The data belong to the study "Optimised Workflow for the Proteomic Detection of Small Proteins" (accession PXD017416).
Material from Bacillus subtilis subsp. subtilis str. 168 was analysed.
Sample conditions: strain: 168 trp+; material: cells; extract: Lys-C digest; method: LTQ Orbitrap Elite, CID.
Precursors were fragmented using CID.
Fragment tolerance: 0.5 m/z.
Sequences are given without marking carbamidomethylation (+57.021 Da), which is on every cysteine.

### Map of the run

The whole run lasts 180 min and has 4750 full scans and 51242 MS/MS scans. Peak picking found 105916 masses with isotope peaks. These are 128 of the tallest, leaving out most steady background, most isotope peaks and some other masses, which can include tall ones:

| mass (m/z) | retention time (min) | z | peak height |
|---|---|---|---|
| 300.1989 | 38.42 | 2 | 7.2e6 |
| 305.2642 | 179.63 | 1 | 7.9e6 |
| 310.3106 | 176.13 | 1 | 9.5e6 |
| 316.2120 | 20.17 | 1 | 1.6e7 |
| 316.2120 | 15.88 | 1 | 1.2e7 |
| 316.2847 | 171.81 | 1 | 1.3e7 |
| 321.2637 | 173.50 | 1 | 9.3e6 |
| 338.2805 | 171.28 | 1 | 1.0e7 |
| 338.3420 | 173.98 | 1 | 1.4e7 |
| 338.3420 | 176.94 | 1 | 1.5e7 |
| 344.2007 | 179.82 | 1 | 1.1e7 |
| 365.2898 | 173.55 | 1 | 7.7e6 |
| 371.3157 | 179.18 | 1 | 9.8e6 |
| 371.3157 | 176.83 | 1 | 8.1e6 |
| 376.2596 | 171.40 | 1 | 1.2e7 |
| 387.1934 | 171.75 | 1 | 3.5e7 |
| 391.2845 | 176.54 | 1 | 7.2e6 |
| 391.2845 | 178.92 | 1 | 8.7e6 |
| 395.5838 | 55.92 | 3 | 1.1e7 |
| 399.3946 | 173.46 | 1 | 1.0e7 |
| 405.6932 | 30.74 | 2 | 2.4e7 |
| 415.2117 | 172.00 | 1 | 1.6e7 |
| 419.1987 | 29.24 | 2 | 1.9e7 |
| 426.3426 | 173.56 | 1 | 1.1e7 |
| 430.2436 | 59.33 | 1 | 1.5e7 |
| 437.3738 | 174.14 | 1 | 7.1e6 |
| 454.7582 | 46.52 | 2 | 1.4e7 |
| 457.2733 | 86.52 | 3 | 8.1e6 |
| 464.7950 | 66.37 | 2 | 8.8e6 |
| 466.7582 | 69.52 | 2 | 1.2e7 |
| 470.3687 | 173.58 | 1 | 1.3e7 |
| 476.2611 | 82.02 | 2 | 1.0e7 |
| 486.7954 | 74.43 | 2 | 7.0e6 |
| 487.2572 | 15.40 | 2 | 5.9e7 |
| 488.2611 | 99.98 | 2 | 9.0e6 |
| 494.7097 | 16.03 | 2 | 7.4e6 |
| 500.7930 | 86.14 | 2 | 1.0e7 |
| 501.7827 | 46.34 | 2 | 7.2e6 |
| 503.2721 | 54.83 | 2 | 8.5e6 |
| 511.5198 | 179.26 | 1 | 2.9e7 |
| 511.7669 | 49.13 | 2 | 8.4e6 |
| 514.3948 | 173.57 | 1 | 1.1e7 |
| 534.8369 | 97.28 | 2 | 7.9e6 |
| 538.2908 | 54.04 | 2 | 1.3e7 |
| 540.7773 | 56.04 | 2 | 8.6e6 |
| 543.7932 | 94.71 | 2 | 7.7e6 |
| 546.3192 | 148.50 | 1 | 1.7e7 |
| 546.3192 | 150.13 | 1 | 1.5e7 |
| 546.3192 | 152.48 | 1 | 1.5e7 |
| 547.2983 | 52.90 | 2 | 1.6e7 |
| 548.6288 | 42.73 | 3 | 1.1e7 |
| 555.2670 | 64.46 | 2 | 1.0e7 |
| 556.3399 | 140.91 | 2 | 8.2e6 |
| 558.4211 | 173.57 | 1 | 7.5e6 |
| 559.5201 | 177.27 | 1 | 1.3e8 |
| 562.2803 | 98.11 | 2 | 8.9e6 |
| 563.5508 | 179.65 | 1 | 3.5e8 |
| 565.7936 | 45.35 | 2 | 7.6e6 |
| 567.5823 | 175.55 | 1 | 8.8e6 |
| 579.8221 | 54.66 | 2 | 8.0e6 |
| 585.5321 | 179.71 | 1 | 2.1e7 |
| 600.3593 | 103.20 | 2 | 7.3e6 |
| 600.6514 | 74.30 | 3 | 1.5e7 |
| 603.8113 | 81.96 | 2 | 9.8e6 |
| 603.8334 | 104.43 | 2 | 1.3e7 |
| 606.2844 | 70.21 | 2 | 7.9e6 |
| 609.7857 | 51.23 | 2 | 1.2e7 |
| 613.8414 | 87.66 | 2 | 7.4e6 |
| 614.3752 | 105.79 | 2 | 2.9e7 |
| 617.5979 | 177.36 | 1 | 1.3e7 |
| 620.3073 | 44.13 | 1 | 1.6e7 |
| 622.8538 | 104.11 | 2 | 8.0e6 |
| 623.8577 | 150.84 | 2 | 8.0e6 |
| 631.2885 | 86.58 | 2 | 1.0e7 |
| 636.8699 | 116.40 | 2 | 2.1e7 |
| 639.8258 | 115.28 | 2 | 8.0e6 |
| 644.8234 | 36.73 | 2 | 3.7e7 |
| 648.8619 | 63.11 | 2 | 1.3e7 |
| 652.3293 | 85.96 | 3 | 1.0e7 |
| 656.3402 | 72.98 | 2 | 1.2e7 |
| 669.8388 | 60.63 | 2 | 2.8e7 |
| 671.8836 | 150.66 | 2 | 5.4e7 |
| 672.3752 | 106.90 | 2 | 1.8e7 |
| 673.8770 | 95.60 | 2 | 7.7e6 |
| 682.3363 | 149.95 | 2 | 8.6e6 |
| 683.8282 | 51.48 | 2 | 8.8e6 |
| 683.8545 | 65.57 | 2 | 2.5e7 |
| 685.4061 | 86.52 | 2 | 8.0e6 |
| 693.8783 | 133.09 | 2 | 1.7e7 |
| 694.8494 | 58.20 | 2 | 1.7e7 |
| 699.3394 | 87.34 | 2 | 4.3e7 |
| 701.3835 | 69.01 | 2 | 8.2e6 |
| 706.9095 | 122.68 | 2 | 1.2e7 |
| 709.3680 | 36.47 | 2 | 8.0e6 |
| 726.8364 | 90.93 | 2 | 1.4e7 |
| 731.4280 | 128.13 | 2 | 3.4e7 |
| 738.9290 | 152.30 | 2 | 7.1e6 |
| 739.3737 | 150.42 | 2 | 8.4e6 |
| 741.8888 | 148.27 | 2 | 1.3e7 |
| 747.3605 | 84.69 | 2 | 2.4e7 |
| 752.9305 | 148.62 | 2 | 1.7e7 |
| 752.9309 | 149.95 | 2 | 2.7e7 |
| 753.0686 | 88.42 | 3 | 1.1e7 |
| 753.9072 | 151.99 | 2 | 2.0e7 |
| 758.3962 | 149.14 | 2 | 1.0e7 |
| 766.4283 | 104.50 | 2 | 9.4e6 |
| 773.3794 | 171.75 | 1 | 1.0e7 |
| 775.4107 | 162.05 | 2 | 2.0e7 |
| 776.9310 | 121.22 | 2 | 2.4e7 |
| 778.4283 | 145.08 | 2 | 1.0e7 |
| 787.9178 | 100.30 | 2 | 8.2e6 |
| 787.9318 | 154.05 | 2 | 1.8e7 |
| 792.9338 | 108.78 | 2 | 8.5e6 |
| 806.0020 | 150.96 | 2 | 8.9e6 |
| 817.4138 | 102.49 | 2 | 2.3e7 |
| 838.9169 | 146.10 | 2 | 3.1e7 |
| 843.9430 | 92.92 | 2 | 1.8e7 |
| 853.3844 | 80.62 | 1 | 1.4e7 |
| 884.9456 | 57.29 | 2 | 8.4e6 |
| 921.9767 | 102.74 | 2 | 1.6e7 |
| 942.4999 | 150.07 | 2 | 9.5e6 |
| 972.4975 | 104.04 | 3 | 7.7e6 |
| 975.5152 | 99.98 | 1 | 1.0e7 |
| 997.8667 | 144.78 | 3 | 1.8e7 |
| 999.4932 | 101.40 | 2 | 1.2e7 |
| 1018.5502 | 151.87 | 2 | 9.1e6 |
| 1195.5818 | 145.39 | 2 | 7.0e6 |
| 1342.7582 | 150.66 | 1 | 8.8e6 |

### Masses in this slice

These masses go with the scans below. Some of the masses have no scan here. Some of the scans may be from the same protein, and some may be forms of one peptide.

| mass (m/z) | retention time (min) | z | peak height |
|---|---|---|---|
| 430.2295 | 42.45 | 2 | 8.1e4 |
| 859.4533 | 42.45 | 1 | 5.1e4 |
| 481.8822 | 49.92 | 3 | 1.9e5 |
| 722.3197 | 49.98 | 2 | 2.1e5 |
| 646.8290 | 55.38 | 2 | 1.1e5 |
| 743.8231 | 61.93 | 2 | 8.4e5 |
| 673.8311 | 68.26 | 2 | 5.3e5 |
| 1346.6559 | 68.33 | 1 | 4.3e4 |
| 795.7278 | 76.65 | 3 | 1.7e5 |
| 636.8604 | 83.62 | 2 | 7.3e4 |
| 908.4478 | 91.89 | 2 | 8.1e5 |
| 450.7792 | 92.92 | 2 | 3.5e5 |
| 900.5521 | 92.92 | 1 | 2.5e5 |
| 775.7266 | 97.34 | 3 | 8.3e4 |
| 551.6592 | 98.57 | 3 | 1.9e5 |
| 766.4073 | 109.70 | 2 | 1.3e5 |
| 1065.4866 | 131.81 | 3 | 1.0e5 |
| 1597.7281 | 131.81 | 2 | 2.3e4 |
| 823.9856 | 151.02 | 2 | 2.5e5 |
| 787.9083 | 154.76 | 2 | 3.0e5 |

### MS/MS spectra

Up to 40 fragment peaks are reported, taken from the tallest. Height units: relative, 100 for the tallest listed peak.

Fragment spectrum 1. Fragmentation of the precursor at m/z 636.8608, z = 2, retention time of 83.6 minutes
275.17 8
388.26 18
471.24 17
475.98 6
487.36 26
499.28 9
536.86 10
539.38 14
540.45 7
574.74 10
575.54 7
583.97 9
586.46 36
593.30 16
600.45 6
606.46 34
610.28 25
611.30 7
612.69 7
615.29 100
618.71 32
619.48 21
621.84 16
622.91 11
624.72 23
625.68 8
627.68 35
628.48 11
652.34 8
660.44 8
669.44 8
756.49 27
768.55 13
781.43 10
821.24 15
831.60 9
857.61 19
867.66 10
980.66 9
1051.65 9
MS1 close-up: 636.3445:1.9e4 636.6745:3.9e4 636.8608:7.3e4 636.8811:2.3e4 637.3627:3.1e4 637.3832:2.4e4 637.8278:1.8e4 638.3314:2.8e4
Labelled peaks:
586.46  y6
627.68  p-H2O++
756.49  y8
487.36  y5
857.61  y9
388.26  y4 or a3
1051.65  b10-H2O
499.28  b4-H2O
980.66  b9-H2O
669.44  b6-H2O
275.17  y3
Matches: {"(carb)-EDKTGLVVLAGK": "low, 55%", "EDK(carb)TGLVVLAGK": "very low, 30%"}
The fragments leave the site open.

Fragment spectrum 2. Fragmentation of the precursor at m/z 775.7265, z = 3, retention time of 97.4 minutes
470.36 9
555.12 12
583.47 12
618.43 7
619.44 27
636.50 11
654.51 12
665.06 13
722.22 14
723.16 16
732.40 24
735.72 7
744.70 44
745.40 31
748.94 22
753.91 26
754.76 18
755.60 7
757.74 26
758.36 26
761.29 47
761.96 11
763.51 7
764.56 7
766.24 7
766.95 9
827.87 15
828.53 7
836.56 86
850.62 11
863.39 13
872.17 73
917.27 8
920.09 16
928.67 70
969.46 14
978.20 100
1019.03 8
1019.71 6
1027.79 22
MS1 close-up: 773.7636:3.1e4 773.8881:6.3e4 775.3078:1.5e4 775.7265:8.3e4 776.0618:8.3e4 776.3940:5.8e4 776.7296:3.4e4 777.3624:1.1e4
Labelled peaks:
978.20  y18++
836.56  y15++
872.17  y16++
928.67  y17++
1027.79  y19++
665.06  y12++
654.51  b7
555.12  y10++
583.47  b6 or y11++
636.50  b7-H2O
470.36  b5
Matches: {"TGLVVLAGK(carb)DYGMGSSRDWAAK": "low, 40%"}

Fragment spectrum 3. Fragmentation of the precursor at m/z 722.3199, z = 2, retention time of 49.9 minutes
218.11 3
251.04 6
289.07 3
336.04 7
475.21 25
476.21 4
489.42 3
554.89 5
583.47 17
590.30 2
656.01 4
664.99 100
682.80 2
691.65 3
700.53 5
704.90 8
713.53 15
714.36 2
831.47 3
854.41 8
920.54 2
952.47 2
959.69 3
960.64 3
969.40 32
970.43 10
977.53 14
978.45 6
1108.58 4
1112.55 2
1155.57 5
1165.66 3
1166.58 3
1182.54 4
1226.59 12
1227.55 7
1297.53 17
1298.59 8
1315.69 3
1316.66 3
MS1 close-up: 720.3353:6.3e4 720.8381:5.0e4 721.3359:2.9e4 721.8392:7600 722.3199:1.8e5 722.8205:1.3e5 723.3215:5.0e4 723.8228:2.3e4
Labelled peaks:
664.99  y12++
969.40  b9
475.21  y4
1297.53  b12
583.47  y11++
713.53  p-H2O++
977.53  y9
1226.59  b11
970.43  b9 iso1
854.41  b8
1298.59  b12 iso1
336.04  b3
1227.55  b11 iso1
251.04  a2
978.45  y9 iso1
1155.57  b10
554.89  y10++
476.21  y4 iso1
1108.58  y10
218.11  y2
1165.66  y11
489.42  y9++
920.54  y8
590.30  y5
952.47  b9-NH3
Matches: {"DYGMGSSRDWAAK": "high, 99%"}

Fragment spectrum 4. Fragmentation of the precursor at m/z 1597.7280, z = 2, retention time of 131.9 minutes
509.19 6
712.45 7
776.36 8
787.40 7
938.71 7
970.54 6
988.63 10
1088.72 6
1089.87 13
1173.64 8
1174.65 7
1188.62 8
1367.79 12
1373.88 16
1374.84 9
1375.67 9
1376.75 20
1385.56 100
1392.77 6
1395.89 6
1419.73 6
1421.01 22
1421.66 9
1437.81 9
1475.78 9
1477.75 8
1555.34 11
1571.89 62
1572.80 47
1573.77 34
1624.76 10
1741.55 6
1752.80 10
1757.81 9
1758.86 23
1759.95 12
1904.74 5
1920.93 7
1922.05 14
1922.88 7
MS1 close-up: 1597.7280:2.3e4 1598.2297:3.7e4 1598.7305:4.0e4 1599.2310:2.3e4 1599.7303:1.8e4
Labelled peaks:
1571.89  y14
1572.80  y14 iso1
1373.88  y12
1374.84  y12 iso1
1757.81  y15
1437.81  b14
1173.64  b12
1920.93  y16
1174.65  b12 iso1
787.40  y6
970.54  y8-NH3
1419.73  b14-H2O
509.19  y4
1088.72  y9
Matches: {"NQIAPGTEGGFTTYWPTGEVTSIYDACMK": "fairly high, 90%"}

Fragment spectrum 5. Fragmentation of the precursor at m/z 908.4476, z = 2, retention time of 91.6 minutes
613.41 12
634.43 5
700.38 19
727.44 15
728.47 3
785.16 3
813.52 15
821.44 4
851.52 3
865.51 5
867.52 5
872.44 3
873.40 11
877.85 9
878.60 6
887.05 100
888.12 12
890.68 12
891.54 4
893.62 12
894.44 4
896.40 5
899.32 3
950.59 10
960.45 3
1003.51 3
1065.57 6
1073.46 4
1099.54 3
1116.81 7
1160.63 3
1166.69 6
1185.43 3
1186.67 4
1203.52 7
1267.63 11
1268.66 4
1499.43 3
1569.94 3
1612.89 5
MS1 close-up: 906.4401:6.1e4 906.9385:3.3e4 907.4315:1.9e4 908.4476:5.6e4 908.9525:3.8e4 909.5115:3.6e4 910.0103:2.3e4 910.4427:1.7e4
Labelled peaks:
700.38  y8
813.52  y9
727.44  y15++
613.41  y7
1267.63  y13
950.59  y10
1203.52  b11
1166.69  y12
1065.57  y11
1612.89  b16
634.43  y13++
1268.66  y13 iso1
1003.51  b9
1099.54  b10-NH3
785.16  y16++
Matches: {"(carb)-FGDSVTTDHISPAGAIGK": "medium, 80%"}

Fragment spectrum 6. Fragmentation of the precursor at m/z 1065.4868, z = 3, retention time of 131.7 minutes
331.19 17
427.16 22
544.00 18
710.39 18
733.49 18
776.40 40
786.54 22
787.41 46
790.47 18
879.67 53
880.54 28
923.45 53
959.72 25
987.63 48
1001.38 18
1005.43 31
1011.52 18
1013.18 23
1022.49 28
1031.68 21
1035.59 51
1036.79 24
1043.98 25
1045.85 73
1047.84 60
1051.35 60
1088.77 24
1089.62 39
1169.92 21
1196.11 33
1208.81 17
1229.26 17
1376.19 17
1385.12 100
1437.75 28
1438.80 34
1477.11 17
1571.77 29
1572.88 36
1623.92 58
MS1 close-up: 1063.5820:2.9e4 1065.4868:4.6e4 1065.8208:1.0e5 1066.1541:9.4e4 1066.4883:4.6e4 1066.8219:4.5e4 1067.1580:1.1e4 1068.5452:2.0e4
Same neutral mass as scan 4, at another charge and at about the same time. Recurring here: that scan's b14, y6, y9 and y14.
Labelled peaks:
1623.92  b15
879.67  y15++
987.63  y8
787.41  y6
1571.77  y14
1437.75  b14
1088.77  y9
786.54  y14++
427.16  b4
1011.52  y17++
710.39  b14-H2O++
1477.11  y27++
Matches: {"NQIAPGTEGGFTTYWPTGEVTSIYDACMK": "fairly high, 90%"}

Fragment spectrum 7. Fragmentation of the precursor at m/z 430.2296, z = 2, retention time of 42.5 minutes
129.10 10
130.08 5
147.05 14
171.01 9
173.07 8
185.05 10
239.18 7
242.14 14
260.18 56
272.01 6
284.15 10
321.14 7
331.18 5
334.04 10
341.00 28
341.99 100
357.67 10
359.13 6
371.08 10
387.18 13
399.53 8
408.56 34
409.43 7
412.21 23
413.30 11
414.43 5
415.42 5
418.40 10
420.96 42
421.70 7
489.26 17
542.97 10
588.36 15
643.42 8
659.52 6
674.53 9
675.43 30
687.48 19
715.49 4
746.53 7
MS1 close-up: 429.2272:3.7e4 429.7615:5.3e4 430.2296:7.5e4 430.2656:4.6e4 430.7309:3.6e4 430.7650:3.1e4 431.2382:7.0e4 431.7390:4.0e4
Labelled peaks:
420.96  p-H2O++
687.48  y7
489.26  y5
588.36  y6
147.05  y1
418.40  y4
371.08  b3
129.10  y1-H2O
173.07  b1
272.01  b2
Matches: {"(carb)-EVVAAAEK": "fairly high, 90%"}

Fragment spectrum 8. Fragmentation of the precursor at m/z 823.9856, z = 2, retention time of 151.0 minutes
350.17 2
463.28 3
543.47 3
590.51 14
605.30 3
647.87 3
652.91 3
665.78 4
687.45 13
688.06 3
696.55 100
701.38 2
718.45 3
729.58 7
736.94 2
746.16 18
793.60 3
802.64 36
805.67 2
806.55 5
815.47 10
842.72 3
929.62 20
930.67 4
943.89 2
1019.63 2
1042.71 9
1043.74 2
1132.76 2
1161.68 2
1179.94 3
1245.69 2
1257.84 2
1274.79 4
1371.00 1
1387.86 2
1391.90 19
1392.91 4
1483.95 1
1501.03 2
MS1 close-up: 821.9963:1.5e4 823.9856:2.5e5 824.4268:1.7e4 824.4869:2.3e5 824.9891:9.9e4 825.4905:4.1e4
Labelled peaks:
696.55  y12++
929.62  y8
1391.90  y12
746.16  y13++
590.51  y10++
687.45  y12-H2O++
1042.71  y9
729.58  y6
1392.91  y12 iso1
930.67  y8 iso1
1274.79  b11
718.45  b6
842.72  y7
543.47  y5
647.87  y11++
1179.94  y10
605.30  b5
1043.74  y9 iso1
1387.86  b12
1501.03  b13
1161.68  b10
Matches: {"(carb)-LVPDHISLWGLLLK": "fairly high, 90%"}

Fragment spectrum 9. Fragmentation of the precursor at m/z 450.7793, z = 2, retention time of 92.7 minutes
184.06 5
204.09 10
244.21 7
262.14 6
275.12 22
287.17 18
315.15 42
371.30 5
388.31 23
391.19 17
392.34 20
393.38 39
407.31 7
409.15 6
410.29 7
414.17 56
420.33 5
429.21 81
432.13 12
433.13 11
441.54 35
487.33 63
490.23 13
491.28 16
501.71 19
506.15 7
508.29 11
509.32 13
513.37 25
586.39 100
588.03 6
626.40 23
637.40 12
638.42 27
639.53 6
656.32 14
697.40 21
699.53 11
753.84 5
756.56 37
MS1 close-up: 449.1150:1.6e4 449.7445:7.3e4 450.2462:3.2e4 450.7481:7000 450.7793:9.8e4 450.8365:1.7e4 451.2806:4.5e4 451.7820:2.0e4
Labelled peaks:
586.39  y6
487.33  y5
414.17  b4
315.15  b3
756.56  y8
441.54  p-H2O++
513.37  b5
388.31  y4
626.40  b6
275.12  y3
697.40  b7
287.17  a3
699.53  y7
204.09  y2
244.21  y5++
371.30  y4-NH3
184.06  b2-H2O
Matches: {"(carb)-TGLVVLAGK": "fairly high, 90%"}

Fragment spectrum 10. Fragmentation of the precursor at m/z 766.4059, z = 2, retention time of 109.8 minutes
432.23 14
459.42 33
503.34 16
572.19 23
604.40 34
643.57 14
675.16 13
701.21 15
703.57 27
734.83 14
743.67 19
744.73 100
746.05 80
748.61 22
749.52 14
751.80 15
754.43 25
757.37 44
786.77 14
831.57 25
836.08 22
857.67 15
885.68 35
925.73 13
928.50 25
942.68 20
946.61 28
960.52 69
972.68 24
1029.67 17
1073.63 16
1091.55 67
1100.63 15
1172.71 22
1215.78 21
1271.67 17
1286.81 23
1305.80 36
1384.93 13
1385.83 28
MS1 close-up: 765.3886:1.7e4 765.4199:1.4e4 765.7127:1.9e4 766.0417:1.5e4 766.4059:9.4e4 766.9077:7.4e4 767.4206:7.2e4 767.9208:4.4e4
Labelled peaks:
960.52  y9
1091.55  y10
757.37  p-H2O++
1305.80  y12
604.40  y6
1385.83  b13
703.57  y7
928.50  b8
831.57  y8
572.19  b5
1172.71  y11-H2O
1215.78  b11
1029.67  b9
1073.63  y10-H2O
503.34  y5
1100.63  b10
701.21  b6 or y13-H2O++
432.23  y4
Matches: {"ILDVMEQVTADGIK": "high, 99%"}

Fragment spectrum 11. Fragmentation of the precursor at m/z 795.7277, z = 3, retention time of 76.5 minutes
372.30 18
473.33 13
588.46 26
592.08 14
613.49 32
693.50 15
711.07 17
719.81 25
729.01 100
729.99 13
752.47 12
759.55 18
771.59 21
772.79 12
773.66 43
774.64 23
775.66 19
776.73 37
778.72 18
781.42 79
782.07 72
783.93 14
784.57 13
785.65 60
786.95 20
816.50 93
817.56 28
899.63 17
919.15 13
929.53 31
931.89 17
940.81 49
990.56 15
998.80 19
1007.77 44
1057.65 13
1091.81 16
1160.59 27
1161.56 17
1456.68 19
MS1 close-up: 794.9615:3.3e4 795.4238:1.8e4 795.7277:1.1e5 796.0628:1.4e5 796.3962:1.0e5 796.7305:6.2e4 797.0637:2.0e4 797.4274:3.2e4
Labelled peaks:
729.01  b15++
816.50  y8
782.07  y16++
785.65  b16++
940.81  y19++
1007.77  b20++
776.73  b16-H2O++
613.49  y13++
929.53  y9
817.56  y8 iso1
1160.59  b11
588.46  y6
719.81  b15-H2O++
1456.68  b15
372.30  y4
759.55  y7
899.63  b18++
1161.56  b11 iso1
1091.81  b22++
693.50  b14++
473.33  y5
1057.65  y11
Matches: {"FGDSVTTDHISPAGAIGK(carb)DTPAGK": "fairly high, 90%"}

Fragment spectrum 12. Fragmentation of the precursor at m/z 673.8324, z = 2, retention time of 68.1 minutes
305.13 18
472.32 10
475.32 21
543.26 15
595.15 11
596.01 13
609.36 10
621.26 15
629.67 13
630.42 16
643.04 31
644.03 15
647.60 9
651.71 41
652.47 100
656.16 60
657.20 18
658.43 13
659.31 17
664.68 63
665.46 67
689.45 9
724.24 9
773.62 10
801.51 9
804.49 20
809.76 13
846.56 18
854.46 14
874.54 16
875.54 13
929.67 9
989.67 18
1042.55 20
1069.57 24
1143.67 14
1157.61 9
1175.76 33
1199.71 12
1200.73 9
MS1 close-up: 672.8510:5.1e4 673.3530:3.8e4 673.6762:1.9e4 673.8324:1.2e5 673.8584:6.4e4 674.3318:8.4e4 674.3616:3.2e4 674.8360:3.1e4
Labelled peaks:
664.68  p-H2O++
1175.76  y12
475.32  y5
1042.55  b10
804.49  y8
989.67  y10
305.13  y3
543.26  b5
854.46  b8-H2O
1143.67  b11
472.32  b4
1157.61  y12-H2O
689.45  y7
Matches: {"(carb)-QGENADTLGLTGK": "fairly high, 90%"}

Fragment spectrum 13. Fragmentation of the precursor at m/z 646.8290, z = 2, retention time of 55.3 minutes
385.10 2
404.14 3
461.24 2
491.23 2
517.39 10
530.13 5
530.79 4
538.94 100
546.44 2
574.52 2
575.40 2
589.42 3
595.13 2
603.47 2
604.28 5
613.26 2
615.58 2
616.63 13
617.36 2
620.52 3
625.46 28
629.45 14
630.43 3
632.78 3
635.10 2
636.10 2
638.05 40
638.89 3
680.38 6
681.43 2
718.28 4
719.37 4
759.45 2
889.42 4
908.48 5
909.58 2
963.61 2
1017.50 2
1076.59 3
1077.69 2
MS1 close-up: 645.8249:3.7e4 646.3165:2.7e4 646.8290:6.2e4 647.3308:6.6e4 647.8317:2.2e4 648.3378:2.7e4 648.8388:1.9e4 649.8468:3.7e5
Labelled peaks:
538.94  y9++
638.05  p-H2O++
517.39  y4
680.38  y5
908.48  y7
889.42  b8
589.42  y10++
1076.59  y9
404.14  y3
1017.50  b9
1077.69  y9 iso1
681.43  y5 iso1
613.26  b6
909.58  y7 iso1
Matches: {"DTPAGK(carb)YLQEK": "fairly high, 85%"}

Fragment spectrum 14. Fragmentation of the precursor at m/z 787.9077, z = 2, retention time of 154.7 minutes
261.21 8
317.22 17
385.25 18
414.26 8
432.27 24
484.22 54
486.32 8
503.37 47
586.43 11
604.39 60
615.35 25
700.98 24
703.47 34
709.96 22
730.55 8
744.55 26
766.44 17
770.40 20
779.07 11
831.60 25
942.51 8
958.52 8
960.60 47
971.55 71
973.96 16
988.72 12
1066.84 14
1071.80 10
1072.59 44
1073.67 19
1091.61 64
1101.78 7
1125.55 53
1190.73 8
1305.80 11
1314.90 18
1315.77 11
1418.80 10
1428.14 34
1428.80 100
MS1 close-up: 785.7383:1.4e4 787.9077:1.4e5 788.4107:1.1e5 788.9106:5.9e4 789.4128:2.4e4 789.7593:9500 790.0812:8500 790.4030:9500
Compared with scan 10, this peptide measures about 43.00 Da heavier. The peaks in common include that scan's y4, y5, y6, y7, y8, y9, y10 and y12. Moved by the same mass: scan 10's b5 to 615.35, b8 to 971.55, b9 to 1072.59, b13 to 1428.80.
Labelled peaks:
1428.80  b13
971.55  b8
1091.61  y10
604.39  y6
484.22  b4
1125.55  b10-H2O
503.37  y5
960.60  y9
1072.59  b9
703.47  y7
744.55  b6
831.60  y8
615.35  b5
432.27  y4
700.98  y13-H2O++
709.96  y13++
1073.67  b9 iso1
385.25  b3
317.22  y3
1305.80  y12
779.07  p-H2O++
586.43  y6-H2O
1418.80  y13
414.26  y4-H2O
1190.73  y11
942.51  y9-H2O
486.32  y5-NH3
Matches: {"(carb)-ILDVMEQVTADGIK": "fairly high, 90%"}

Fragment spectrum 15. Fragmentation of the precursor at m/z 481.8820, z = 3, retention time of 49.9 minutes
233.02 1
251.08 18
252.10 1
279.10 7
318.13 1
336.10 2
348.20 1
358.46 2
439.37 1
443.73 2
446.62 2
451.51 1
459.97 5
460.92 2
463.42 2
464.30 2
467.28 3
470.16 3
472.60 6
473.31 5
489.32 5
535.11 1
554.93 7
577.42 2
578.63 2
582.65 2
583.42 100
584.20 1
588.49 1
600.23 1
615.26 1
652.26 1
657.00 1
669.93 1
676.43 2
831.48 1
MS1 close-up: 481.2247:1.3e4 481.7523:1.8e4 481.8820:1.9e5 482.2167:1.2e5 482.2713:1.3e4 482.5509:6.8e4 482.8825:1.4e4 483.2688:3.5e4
Same neutral mass as scan 3, in a different charge state and at about the same time. The peaks in common include scan 3's y9++, y10++ and y11++.
Labelled peaks:
583.42  y11++
251.08  a2
554.93  y10++
279.10  b2
489.32  y9++
467.28  b4
Matches: {"DYGMGSSRDWAAK": "fairly high, 90%"}

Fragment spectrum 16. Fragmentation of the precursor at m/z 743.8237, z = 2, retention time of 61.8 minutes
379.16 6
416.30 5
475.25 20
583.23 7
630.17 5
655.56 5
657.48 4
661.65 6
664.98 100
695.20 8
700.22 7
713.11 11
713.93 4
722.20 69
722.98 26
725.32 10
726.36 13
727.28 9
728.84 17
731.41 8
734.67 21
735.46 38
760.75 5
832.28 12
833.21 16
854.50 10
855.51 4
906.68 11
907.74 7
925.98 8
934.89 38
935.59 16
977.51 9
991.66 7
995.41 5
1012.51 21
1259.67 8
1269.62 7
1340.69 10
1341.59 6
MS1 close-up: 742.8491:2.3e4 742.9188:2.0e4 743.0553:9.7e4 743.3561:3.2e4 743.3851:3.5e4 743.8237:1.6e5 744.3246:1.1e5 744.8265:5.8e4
Compared with scan 3, the neutral mass is about 43.01 Da heavier. The peaks in common include scan 3's y4, y9, y11++ and y12++. Shifted by that mass: scan 3's b3 to 379.16, b9 to 1012.51, b11 to 1269.62, b12 to 1340.69.
Labelled peaks:
664.98  y12++
1012.51  b9
734.67  p-H2O++
475.25  y4
833.21  y7
1340.69  b12
977.51  y9
1269.62  b11
583.23  y11++
379.16  b3
1341.59  b12 iso1
995.41  b9-NH3
Matches: {"(carb)-DYGMGSSRDWAAK": "fairly high, 85%"}

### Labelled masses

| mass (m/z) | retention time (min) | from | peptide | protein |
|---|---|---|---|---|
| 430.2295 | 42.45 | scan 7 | (carb)-EVVAAAEK | ycsA |
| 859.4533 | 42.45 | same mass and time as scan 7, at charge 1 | (carb)-EVVAAAEK | ycsA |
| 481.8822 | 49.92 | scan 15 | DYGMGSSRDWAAK | citB |
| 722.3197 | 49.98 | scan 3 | DYGMGSSRDWAAK | citB |
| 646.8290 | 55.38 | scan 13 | DTPAGK(carb)YLQEK | citB |
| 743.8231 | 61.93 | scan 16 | (carb)-DYGMGSSRDWAAK | citB |
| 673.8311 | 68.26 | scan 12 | (carb)-QGENADTLGLTGK | citB |
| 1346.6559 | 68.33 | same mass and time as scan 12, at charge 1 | (carb)-QGENADTLGLTGK | citB |
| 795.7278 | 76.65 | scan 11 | FGDSVTTDHISPAGAIGK(carb)DTPAGK | citB |
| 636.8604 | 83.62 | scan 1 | (carb)-EDKTGLVVLAGK (site uncertain) | citB |
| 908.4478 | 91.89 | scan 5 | (carb)-FGDSVTTDHISPAGAIGK (uncertain) | citB, if the peptide is right |
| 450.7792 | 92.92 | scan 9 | (carb)-TGLVVLAGK | citB |
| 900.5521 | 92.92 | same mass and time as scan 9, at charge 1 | (carb)-TGLVVLAGK | citB |
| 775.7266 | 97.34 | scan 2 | TGLVVLAGK(carb)DYGMGSSRDWAAK (only a guess) | citB, if the peptide is right |
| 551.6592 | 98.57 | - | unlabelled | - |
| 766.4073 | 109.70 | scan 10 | ILDVMEQVTADGIK | ycsA |
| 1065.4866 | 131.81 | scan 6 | NQIAPGTEGGFTTYWPTGEVTSIYDACMK | citB |
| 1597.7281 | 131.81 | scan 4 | NQIAPGTEGGFTTYWPTGEVTSIYDACMK | citB |
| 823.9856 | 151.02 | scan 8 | (carb)-LVPDHISLWGLLLK | ycsA |
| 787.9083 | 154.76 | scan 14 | (carb)-ILDVMEQVTADGIK | ycsA |

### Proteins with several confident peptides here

- Scans 1, 3, 4, 6, 9, 11, 12, 13, 15 and 16: 7 peptides of Aconitate hydratase A (citB, P09339). These scans cover residues 684-712, 744-772, 775-799 and 834-846 of its 909 residues. Scans 2 and 5 may belong here too.
- Scans 7, 8, 10 and 14: 3 peptides of Probable tartrate dehydrogenase/decarboxylase (ycsA, P42958). These scans cover residues 19-26, 83-96 and 317-330 of its 354 residues.